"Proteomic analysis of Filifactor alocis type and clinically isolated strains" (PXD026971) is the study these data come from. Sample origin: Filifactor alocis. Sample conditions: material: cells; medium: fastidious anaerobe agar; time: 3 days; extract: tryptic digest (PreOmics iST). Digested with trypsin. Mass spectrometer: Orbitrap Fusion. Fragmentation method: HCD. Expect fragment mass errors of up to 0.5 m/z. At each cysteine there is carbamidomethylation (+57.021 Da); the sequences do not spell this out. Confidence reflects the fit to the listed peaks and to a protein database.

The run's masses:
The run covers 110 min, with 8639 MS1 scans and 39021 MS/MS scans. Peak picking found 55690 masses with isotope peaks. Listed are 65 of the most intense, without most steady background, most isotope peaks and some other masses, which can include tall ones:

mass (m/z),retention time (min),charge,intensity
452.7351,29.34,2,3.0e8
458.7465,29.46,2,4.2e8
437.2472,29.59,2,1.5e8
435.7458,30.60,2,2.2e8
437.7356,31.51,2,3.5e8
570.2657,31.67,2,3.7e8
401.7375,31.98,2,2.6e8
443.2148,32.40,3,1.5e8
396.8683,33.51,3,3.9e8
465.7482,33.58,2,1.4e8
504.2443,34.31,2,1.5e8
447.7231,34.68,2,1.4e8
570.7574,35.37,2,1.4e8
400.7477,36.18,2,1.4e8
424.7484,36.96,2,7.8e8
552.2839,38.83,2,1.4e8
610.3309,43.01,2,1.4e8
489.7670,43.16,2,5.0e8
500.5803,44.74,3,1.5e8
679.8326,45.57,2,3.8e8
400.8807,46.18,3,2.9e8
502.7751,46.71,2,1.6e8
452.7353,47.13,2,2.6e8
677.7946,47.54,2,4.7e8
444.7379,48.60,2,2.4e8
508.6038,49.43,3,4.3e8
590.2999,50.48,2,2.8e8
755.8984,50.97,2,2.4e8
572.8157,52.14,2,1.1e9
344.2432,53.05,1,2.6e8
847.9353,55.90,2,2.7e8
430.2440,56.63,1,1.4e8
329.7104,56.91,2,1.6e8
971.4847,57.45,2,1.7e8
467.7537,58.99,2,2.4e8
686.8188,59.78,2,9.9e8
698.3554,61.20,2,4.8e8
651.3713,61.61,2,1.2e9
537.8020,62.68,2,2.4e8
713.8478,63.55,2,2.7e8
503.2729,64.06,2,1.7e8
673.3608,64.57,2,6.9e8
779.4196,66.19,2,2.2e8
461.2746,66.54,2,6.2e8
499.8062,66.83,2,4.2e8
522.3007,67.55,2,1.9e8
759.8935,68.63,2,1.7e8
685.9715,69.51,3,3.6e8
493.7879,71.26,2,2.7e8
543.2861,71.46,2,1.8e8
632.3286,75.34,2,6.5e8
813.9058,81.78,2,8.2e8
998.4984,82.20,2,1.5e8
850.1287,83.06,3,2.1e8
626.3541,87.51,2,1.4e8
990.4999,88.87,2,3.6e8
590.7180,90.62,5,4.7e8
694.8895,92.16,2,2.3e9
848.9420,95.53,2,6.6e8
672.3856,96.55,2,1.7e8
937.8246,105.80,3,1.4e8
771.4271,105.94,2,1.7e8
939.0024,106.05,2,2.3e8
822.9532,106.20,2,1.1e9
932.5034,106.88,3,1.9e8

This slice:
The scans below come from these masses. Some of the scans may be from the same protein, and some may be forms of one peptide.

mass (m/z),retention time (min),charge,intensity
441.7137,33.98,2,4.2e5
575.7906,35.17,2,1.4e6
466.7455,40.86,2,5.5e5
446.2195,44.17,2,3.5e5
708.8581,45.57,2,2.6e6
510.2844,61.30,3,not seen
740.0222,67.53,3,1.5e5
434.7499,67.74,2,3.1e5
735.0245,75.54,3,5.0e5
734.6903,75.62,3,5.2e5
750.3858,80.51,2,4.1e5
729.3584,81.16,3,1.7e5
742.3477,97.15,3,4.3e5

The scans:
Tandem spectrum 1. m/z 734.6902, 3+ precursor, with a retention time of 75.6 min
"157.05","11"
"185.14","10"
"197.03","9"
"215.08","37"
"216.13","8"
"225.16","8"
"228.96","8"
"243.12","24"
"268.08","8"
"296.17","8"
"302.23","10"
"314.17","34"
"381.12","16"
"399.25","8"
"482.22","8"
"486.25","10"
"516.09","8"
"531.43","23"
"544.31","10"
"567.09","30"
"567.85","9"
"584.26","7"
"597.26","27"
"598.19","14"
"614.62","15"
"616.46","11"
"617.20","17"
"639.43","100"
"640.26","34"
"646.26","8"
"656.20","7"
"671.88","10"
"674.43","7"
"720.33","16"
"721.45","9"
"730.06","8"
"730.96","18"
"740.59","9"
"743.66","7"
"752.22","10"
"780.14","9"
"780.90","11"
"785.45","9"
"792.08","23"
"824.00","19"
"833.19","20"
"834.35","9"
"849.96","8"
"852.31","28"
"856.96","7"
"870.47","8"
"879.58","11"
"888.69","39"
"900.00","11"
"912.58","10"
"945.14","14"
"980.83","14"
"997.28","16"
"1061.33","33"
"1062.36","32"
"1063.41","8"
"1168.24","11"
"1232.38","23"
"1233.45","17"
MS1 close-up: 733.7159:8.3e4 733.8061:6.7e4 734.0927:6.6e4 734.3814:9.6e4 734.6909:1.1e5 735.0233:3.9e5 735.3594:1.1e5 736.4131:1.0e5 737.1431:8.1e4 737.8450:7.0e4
Leading candidate: ELAIESVDIGNPMLSM(+15.99)HSSR
Estimated confidence: 0.90
Close rivals: ELAIESVDIGNPM(+15.99)LSMHSSR [0.05]
Positional isomers that this scan does not fully resolve.
Identified fragments for the first candidate: y16++ = 888.69, a2 = 215.08, b3 = 314.17, y9 = 1061.33, b2 = 243.12, y9++ = 531.43, y11 = 1232.38, y7 = 833.19, y15++ = 824.00, y13++ = 730.96, y11++ = 617.20, y11 iso1 = 1233.45, y6 = 720.33, y18++ = 980.83, y17++ = 945.14, y1-H2O = 157.05, y4 = 486.25, b15++ = 785.45, y6 iso1 = 721.45, y7 iso1 = 834.35, b16-H2O++ = 849.96, b3-H2O = 296.17, b2-H2O = 225.16

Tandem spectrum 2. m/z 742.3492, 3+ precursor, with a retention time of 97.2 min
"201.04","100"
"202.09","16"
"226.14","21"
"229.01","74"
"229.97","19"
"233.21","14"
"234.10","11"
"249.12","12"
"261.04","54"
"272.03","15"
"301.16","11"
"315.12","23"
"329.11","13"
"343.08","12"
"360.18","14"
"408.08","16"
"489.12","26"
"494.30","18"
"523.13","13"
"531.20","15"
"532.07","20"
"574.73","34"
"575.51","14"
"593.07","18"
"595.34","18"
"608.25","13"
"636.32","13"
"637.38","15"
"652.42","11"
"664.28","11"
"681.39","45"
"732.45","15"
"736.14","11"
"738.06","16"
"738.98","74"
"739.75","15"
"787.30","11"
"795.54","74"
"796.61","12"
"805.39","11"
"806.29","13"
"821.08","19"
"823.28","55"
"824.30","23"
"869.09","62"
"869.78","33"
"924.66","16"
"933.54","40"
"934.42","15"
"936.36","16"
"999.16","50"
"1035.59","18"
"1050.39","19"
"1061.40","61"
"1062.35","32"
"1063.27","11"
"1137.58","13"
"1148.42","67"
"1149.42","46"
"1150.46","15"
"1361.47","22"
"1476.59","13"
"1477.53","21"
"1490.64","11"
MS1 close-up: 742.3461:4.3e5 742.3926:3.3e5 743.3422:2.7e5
Leading candidate: DLMEFLDGGVSPYHAVESMK
Estimated confidence: 0.99
Close rivals: nothing close
Identified fragments: a2 = 201.04, y14++ = 738.98, y15++ = 795.54, b2 = 229.01, y10 = 1148.42, y16++ = 869.09, y9 = 1061.40, y2-NH3 = 261.04, y18++ = 999.16, y10 iso1 = 1149.42, y13++ = 681.39, y17++ = 933.54, y10++ = 574.73, y9 iso1 = 1062.35, b4 = 489.12, y13 = 1361.47, y5 = 593.07, b3 = 360.18, y14 = 1476.59, b5 = 636.32, y6 = 664.28

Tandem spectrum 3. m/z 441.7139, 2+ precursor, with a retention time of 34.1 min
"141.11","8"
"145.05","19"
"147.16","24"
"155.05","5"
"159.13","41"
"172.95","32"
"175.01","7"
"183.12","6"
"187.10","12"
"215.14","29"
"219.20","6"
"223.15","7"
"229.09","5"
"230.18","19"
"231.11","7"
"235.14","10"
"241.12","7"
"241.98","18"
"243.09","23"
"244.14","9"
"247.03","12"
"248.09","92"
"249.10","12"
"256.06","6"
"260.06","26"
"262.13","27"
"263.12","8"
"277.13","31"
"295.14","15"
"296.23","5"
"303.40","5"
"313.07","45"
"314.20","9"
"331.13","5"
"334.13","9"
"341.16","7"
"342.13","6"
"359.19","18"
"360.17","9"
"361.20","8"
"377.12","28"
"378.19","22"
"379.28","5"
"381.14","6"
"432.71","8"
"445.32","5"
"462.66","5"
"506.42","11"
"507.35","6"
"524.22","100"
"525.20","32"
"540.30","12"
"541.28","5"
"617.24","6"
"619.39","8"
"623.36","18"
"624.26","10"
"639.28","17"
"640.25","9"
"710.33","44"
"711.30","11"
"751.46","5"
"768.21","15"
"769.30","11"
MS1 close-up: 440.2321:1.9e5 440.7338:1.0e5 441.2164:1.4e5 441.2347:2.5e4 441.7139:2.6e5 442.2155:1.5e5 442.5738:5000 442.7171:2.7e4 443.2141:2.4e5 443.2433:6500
Leading candidate: GDSVFETK
Estimated confidence: 0.99
Close rivals: nothing close
Identified fragments: y4 = 524.22, y2 = 248.09, y6 = 710.33, b2 = 172.95, y4 iso1 = 525.20, y3 = 377.12, b3 = 260.06, y1 = 147.16, a2 = 145.05, b4 or y3-H2O = 359.19, b3-H2O = 241.98, y5 = 623.36, y6 iso1 = 711.30, parent-H2O++ = 432.71, b4-H2O = 341.16, b6-H2O = 617.24, b2-H2O = 155.05, a4 = 331.13

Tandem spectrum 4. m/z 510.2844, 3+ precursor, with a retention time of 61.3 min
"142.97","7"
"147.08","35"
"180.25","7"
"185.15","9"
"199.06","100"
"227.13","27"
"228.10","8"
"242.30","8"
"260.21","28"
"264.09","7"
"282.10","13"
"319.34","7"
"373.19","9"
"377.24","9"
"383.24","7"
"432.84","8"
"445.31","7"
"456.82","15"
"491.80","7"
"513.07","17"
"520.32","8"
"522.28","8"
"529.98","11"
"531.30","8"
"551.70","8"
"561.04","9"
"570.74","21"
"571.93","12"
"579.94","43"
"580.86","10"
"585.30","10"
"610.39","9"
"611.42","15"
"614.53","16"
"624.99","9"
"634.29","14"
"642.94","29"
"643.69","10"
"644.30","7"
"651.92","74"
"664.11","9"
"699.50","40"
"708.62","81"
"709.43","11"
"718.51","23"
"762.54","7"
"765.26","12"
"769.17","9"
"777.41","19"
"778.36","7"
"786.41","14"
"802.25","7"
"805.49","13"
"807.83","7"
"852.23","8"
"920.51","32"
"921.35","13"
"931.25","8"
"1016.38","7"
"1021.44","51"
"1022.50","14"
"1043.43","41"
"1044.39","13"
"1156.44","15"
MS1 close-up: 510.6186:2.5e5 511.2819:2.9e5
Leading candidate: ILGSHTDSPTFLIK
Estimated confidence: 0.99
Close rivals: nothing close
Identified fragments: a2 = 199.06, y13++ = 708.62, y12++ = 651.92, y9 = 1021.44, y10++ = 579.94, y13-H2O++ = 699.50, y1 = 147.08, y8 = 920.51, y12-H2O++ = 642.94, y2 = 260.21, b2 = 227.13, y6 = 718.51, y11-H2O++ = 614.53, b11 = 1156.44, y9 iso1 = 1022.50, y7 = 805.49, y8 iso1 = 921.35, y3 = 373.19, y4 = 520.32

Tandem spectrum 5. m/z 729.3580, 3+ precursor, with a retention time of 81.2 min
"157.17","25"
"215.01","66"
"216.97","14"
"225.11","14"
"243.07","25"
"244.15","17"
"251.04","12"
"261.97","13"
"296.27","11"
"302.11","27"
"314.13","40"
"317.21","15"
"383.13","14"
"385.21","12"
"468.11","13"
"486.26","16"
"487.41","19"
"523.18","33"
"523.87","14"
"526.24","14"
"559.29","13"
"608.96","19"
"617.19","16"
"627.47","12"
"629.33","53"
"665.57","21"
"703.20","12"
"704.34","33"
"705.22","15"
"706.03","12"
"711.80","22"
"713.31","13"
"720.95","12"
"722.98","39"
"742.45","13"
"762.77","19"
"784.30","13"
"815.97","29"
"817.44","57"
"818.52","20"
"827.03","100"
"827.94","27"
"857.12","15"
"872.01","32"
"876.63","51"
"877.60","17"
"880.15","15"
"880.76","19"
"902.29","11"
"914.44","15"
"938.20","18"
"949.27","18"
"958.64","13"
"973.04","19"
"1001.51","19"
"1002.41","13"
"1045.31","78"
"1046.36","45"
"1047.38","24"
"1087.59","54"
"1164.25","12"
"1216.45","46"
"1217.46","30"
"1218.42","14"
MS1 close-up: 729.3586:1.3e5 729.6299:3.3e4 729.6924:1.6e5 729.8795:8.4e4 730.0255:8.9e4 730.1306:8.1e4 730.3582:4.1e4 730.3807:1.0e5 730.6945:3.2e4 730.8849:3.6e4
Relative to scan 1, this peptide measures about 16.00 Da lighter. Recurring here: that scan's b2, b3 and y4. Shifted by that mass, divided by the ion's charge: scan 1's y6 to 704.34, y7 to 817.44, y9 to 1045.31, y9++ to 523.18, y11 to 1216.45.
Leading candidate: ELAIESVDIGNPMLSMHSSR
Estimated confidence: 0.99
Close rivals: nothing close
Identified fragments: y9 = 1045.31, a2 = 215.01, y7 = 817.44, y11 = 1216.45, y9 iso1 = 1046.36, b3 = 314.13, y13++ = 722.98, y6 = 704.34, y9++ = 523.18, y11 iso1 = 1217.46, y15++ = 815.97, b2 = 243.07, y12++ = 665.57, y7 iso1 = 818.52, y16++ = 880.76, y11++ = 608.96, y4 = 486.26, y5 = 617.19, y6 iso1 = 705.22, b2-H2O = 225.11, y4-H2O = 468.11, y2 = 261.97, b7 = 742.45

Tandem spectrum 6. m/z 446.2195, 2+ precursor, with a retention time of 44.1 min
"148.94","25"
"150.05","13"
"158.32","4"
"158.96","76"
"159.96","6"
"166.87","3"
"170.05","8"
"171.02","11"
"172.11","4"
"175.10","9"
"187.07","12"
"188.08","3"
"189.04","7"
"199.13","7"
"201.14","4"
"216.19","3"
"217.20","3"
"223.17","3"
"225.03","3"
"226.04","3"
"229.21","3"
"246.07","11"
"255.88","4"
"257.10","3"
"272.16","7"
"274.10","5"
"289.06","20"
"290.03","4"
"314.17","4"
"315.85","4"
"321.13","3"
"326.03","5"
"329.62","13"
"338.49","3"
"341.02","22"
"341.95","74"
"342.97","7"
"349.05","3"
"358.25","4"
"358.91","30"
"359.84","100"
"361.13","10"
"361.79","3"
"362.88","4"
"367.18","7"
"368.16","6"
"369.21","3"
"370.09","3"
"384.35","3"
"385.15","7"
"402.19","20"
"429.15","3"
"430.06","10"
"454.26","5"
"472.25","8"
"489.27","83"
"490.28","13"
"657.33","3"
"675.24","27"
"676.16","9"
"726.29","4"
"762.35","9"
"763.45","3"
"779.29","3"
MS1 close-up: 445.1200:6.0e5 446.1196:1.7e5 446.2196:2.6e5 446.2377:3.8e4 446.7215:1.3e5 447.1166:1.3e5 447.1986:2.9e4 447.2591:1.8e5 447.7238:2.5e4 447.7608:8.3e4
Leading candidate: ESWSLNR
Estimated confidence: 0.99
Close rivals: nothing close
Identified fragments: y4 = 489.27, imm(W) = 158.96, y5 = 675.24, y3 = 402.19, y2 = 289.06, y4 iso1 = 490.28, y6 = 762.35, y1 = 175.10, y5 iso1 = 676.16, y4-NH3 = 472.25, y2-NH3 = 272.16, a2 = 189.04, b2-H2O = 199.13, y5-H2O = 657.33, y6 iso1 = 763.45

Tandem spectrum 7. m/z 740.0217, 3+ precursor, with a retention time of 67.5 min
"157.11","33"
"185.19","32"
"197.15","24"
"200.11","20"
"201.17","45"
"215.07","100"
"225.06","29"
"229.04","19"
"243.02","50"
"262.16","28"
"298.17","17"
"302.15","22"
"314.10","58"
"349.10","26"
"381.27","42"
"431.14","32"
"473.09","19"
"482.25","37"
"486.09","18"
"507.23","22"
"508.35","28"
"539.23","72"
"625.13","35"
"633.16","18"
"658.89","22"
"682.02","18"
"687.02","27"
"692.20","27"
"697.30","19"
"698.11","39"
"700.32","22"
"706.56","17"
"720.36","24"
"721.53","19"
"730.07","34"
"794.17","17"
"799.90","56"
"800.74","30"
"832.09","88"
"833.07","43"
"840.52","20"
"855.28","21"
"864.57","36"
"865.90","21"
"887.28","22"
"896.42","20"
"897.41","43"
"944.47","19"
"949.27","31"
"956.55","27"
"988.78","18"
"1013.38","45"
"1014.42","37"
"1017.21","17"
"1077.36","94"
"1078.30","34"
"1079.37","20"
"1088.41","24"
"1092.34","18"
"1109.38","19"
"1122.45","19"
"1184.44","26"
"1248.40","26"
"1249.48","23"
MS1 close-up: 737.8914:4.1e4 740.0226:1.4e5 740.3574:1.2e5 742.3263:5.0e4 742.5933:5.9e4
Against scan 1, the neutral mass is about 15.99 Da heavier. Shared peaks include scan 1's b2, b3, y4 and y6. Shifted by that mass, divided by the ion's charge: scan 1's y9 to 1077.36, y9++ to 539.23, y11 to 1248.40, y15++ to 832.09, y16++ to 896.42.
Leading candidate: ELAIESVDIGNPM(+15.99)LSM(+15.99)HSSR
Estimated confidence: 0.99
Close rivals: nothing close
Identified fragments: a2 = 215.07, y9 = 1077.36, y15++ = 832.09, y9++ = 539.23, b3 = 314.10, b2 = 243.02, b19-H2O++ = 1013.38, y11++ or b6-H2O = 625.13, y9 iso1 = 1078.30, y1-H2O = 157.11, b2-H2O = 225.06, y2 = 262.16, y3 = 349.10, y11 = 1248.40, y6 = 720.36, y11 iso1 = 1249.48, y16++ = 896.42, y19+++ = 697.30, y4 = 486.09, y18++ = 988.78, y5 = 633.16

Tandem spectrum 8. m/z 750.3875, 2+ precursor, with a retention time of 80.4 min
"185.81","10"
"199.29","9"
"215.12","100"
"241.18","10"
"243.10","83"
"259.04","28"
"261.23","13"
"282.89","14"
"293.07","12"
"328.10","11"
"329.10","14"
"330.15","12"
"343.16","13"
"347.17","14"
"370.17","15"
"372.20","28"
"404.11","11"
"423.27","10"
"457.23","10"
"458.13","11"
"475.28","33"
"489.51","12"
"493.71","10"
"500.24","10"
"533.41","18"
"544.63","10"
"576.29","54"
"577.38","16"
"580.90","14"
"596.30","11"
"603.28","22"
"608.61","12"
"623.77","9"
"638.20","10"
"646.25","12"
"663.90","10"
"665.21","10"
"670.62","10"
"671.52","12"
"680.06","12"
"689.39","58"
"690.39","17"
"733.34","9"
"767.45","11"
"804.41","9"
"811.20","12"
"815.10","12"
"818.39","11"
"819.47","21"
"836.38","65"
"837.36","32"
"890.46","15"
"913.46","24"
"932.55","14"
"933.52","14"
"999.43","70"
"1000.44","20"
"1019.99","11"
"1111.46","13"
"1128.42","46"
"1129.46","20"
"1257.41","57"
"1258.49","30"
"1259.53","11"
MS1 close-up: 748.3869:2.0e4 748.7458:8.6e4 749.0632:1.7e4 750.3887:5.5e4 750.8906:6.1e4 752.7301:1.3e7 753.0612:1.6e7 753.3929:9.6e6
Leading candidate: LEEEYFLTQLSK
Estimated confidence: 0.99
Close rivals: nothing close
Identified fragments: a2 = 215.12, b2 = 243.10, y8 = 999.43, y7 = 836.38, y6 = 689.39, y10 = 1257.41, y5 = 576.29, y9 = 1128.42, y4 = 475.28, y7 iso1 = 837.36, y10 iso1 = 1258.49, b3 = 372.20, y7-NH3 = 819.47, y9 iso1 = 1129.46, y8 iso1 = 1000.44, y6 iso1 = 690.39, y5 iso1 = 577.38, y3-H2O = 329.10, y3 = 347.17, b6 = 811.20, b5-H2O = 646.25, y7-H2O = 818.39, y4-NH3 = 458.13, y4-H2O = 457.23, y8++ = 500.24

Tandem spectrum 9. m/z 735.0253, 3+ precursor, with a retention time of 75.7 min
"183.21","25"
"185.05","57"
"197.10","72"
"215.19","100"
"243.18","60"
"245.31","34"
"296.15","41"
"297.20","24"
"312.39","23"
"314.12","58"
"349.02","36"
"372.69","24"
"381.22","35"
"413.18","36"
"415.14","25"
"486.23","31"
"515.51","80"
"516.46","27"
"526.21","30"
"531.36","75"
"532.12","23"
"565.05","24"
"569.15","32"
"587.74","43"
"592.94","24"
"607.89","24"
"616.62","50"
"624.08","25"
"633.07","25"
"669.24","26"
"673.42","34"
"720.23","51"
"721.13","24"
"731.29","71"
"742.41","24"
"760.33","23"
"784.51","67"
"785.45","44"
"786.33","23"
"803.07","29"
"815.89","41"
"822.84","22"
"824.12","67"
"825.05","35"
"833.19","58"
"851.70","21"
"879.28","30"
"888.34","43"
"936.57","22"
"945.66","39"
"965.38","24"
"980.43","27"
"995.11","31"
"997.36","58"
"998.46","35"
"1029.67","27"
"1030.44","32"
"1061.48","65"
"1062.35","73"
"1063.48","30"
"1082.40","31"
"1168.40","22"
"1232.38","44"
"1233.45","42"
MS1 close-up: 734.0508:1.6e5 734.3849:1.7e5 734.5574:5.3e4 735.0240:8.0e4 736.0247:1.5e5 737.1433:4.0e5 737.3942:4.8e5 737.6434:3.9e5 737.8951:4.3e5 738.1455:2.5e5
Leading candidate: ELAIESVDIGNPMLSM(+15.99)HSSR via the M+1 peak
Estimated confidence: 0.99
Close rivals: nothing close
Identified fragments: a2 = 215.19, y9++ = 531.36, y13++ = 731.29, y15++ = 824.12, y9 = 1061.48, b2 = 243.18, y7 = 833.19, b3 = 314.12, y6 = 720.23, y11++ = 616.62, y11 = 1232.38, y16++ = 888.34, y11 iso1 = 1233.45, y3 = 349.02, y12++ = 673.42, y4 = 486.23, y18++ = 980.43, y5 = 633.07, y11-H2O++ = 607.89, y6 iso1 = 721.13, b7 = 742.41, y16+++ = 592.94

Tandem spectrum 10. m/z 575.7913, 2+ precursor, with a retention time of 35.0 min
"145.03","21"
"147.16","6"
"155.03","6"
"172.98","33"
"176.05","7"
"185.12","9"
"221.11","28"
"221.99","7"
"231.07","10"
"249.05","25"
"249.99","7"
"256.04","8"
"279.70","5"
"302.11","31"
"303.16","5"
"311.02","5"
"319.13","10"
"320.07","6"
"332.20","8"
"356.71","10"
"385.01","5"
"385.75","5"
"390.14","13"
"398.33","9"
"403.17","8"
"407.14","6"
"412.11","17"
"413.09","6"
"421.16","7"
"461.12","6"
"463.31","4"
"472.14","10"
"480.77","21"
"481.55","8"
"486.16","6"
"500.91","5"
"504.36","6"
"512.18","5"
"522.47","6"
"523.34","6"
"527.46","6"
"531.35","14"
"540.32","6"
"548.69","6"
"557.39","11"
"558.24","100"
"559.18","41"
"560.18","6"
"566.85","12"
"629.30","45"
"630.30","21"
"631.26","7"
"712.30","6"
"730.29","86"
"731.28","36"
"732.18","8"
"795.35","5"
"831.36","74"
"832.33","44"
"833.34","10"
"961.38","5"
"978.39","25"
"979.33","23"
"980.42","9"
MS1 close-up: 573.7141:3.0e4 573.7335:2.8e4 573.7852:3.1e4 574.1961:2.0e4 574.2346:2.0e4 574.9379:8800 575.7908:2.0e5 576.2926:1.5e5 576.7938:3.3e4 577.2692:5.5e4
Leading candidate: not identified

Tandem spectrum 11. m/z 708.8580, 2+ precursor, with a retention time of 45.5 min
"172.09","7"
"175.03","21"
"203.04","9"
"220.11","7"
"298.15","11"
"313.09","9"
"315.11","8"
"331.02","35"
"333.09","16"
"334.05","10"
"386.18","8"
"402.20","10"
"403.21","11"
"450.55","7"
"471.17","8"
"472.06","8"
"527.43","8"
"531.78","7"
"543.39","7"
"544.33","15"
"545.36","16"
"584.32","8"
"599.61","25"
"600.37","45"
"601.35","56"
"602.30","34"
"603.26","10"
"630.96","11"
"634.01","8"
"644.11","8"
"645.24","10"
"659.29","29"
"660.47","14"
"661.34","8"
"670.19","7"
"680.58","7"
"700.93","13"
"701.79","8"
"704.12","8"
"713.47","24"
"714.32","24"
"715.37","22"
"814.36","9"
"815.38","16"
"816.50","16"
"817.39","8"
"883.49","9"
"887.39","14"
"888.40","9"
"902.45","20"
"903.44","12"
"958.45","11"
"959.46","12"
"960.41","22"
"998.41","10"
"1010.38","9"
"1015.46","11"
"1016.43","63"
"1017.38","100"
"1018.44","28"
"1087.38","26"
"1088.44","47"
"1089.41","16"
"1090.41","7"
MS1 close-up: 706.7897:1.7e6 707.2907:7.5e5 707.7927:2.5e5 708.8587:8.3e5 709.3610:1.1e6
Leading candidate: SDQAGGSTIGPISAR
Estimated confidence: 0.99
Close rivals: nothing close
Identified fragments: y6 = 600.37, b3 = 331.02, y7 = 713.47, y1 or a2 = 175.03, y3 = 333.09, y11 = 1015.46, y10 = 958.45, y11-NH3 = 998.41, b4 = 402.20, y8 = 814.36, b2 = 203.04, b3-H2O = 313.09, y3-H2O = 315.11, b8 = 704.12, y5 = 543.39

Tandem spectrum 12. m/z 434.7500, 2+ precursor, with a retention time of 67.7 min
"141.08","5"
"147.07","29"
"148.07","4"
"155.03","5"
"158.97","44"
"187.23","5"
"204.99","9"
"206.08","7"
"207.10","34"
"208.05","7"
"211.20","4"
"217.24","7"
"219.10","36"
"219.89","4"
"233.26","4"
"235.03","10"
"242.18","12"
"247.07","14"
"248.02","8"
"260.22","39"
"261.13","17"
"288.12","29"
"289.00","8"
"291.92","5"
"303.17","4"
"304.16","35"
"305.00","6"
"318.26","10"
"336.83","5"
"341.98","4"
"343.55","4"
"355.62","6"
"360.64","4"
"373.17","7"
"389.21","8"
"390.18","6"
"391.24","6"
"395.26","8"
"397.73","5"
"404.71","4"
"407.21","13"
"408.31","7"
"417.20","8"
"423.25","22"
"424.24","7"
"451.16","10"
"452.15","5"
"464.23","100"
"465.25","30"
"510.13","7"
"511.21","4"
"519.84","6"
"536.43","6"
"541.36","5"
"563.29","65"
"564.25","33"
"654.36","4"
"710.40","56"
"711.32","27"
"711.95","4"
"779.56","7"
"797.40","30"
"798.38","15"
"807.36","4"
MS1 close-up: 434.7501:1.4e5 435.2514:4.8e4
Leading candidate: ASFVGFLK
Estimated confidence: 0.99
Close rivals: nothing close
Identified fragments: y4 = 464.23, y5 = 563.29, y6 = 710.40, b2 = 158.97, y2 = 260.22, y7 = 797.40, y4 iso1 = 465.25, y1 = 147.07, b3-H2O = 288.12, y6 iso1 = 711.32, y7 iso1 = 798.38, y3 = 407.21, y2-H2O = 242.18, y3-H2O = 389.21, y6++ = 355.62, b2-H2O = 141.08

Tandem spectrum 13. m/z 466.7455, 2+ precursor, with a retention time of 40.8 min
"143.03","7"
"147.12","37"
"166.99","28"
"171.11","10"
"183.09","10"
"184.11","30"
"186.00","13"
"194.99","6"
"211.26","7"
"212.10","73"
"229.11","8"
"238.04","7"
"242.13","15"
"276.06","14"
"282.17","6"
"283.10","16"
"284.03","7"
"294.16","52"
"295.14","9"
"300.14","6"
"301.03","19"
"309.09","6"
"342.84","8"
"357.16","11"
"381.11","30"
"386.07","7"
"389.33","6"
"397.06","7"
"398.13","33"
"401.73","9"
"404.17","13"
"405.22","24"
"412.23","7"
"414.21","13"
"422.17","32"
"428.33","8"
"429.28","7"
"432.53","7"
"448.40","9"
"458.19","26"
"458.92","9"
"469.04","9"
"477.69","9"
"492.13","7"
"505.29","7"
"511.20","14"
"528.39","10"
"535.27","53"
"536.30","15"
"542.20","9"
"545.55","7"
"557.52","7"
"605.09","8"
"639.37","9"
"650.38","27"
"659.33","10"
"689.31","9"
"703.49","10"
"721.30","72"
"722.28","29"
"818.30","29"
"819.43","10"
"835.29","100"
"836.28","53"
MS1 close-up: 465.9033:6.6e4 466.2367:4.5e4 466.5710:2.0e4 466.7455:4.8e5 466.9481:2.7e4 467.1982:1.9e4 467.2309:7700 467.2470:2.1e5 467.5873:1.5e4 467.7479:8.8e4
Leading candidate: PNADIQFK
Estimated confidence: 0.99
Close rivals: nothing close
Identified fragments: y7 = 835.29, b2 = 212.10, y6 = 721.30, y7 iso1 = 836.28, y4 = 535.27, y2 = 294.16, y1 = 147.12, b4 = 398.13, y3 = 422.17, a2 = 184.11, b4-NH3 = 381.11, y6 iso1 = 722.28, y5 = 650.38, y3-NH3 = 405.22, b3 = 283.10, y4 iso1 = 536.30, y2-H2O = 276.06, b5 = 511.20, y3-H2O = 404.17, b6 = 639.37, b2-NH3 = 194.99

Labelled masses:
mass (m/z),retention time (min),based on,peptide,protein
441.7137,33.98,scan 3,GDSVFETK,M18 family aminopeptidase (D6GR45)
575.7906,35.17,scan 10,unknown,-
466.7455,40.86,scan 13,PNADIQFK,M18 family aminopeptidase (D6GR45)
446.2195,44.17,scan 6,ESWSLNR,M18 family aminopeptidase (D6GR45)
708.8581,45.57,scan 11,SDQAGGSTIGPISAR,M18 family aminopeptidase (D6GR45)
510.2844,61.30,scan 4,ILGSHTDSPTFLIK,M18 family aminopeptidase (D6GR45)
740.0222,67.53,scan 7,ELAIESVDIGNPM(+15.99)LSM(+15.99)HSSR,M18 family aminopeptidase (D6GR45)
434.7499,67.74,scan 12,ASFVGFLK,M18 family aminopeptidase (D6GR45)
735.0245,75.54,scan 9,ELAIESVDIGNPMLSM(+15.99)HSSR via the M+1 peak,M18 family aminopeptidase (D6GR45)
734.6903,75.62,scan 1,ELAIESVDIGNPMLSM(+15.99)HSSR (site uncertain),M18 family aminopeptidase (D6GR45)
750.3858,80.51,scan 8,LEEEYFLTQLSK,M18 family aminopeptidase (D6GR45)
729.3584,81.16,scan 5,ELAIESVDIGNPMLSMHSSR,M18 family aminopeptidase (D6GR45)
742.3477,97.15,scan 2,DLMEFLDGGVSPYHAVESMK,M18 family aminopeptidase (D6GR45)

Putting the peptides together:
- Scans 1, 2, 3, 4, 5, 6, 7, 8, 9, 11, 12 and 13: 9 peptides of M18 family aminopeptidase (HMPREF0389_00049, D6GR45). These scans cover residues 10-29, 44-50, 76-97, 130-137, 184-195, 217-224 and 372-406 of its 427 residues.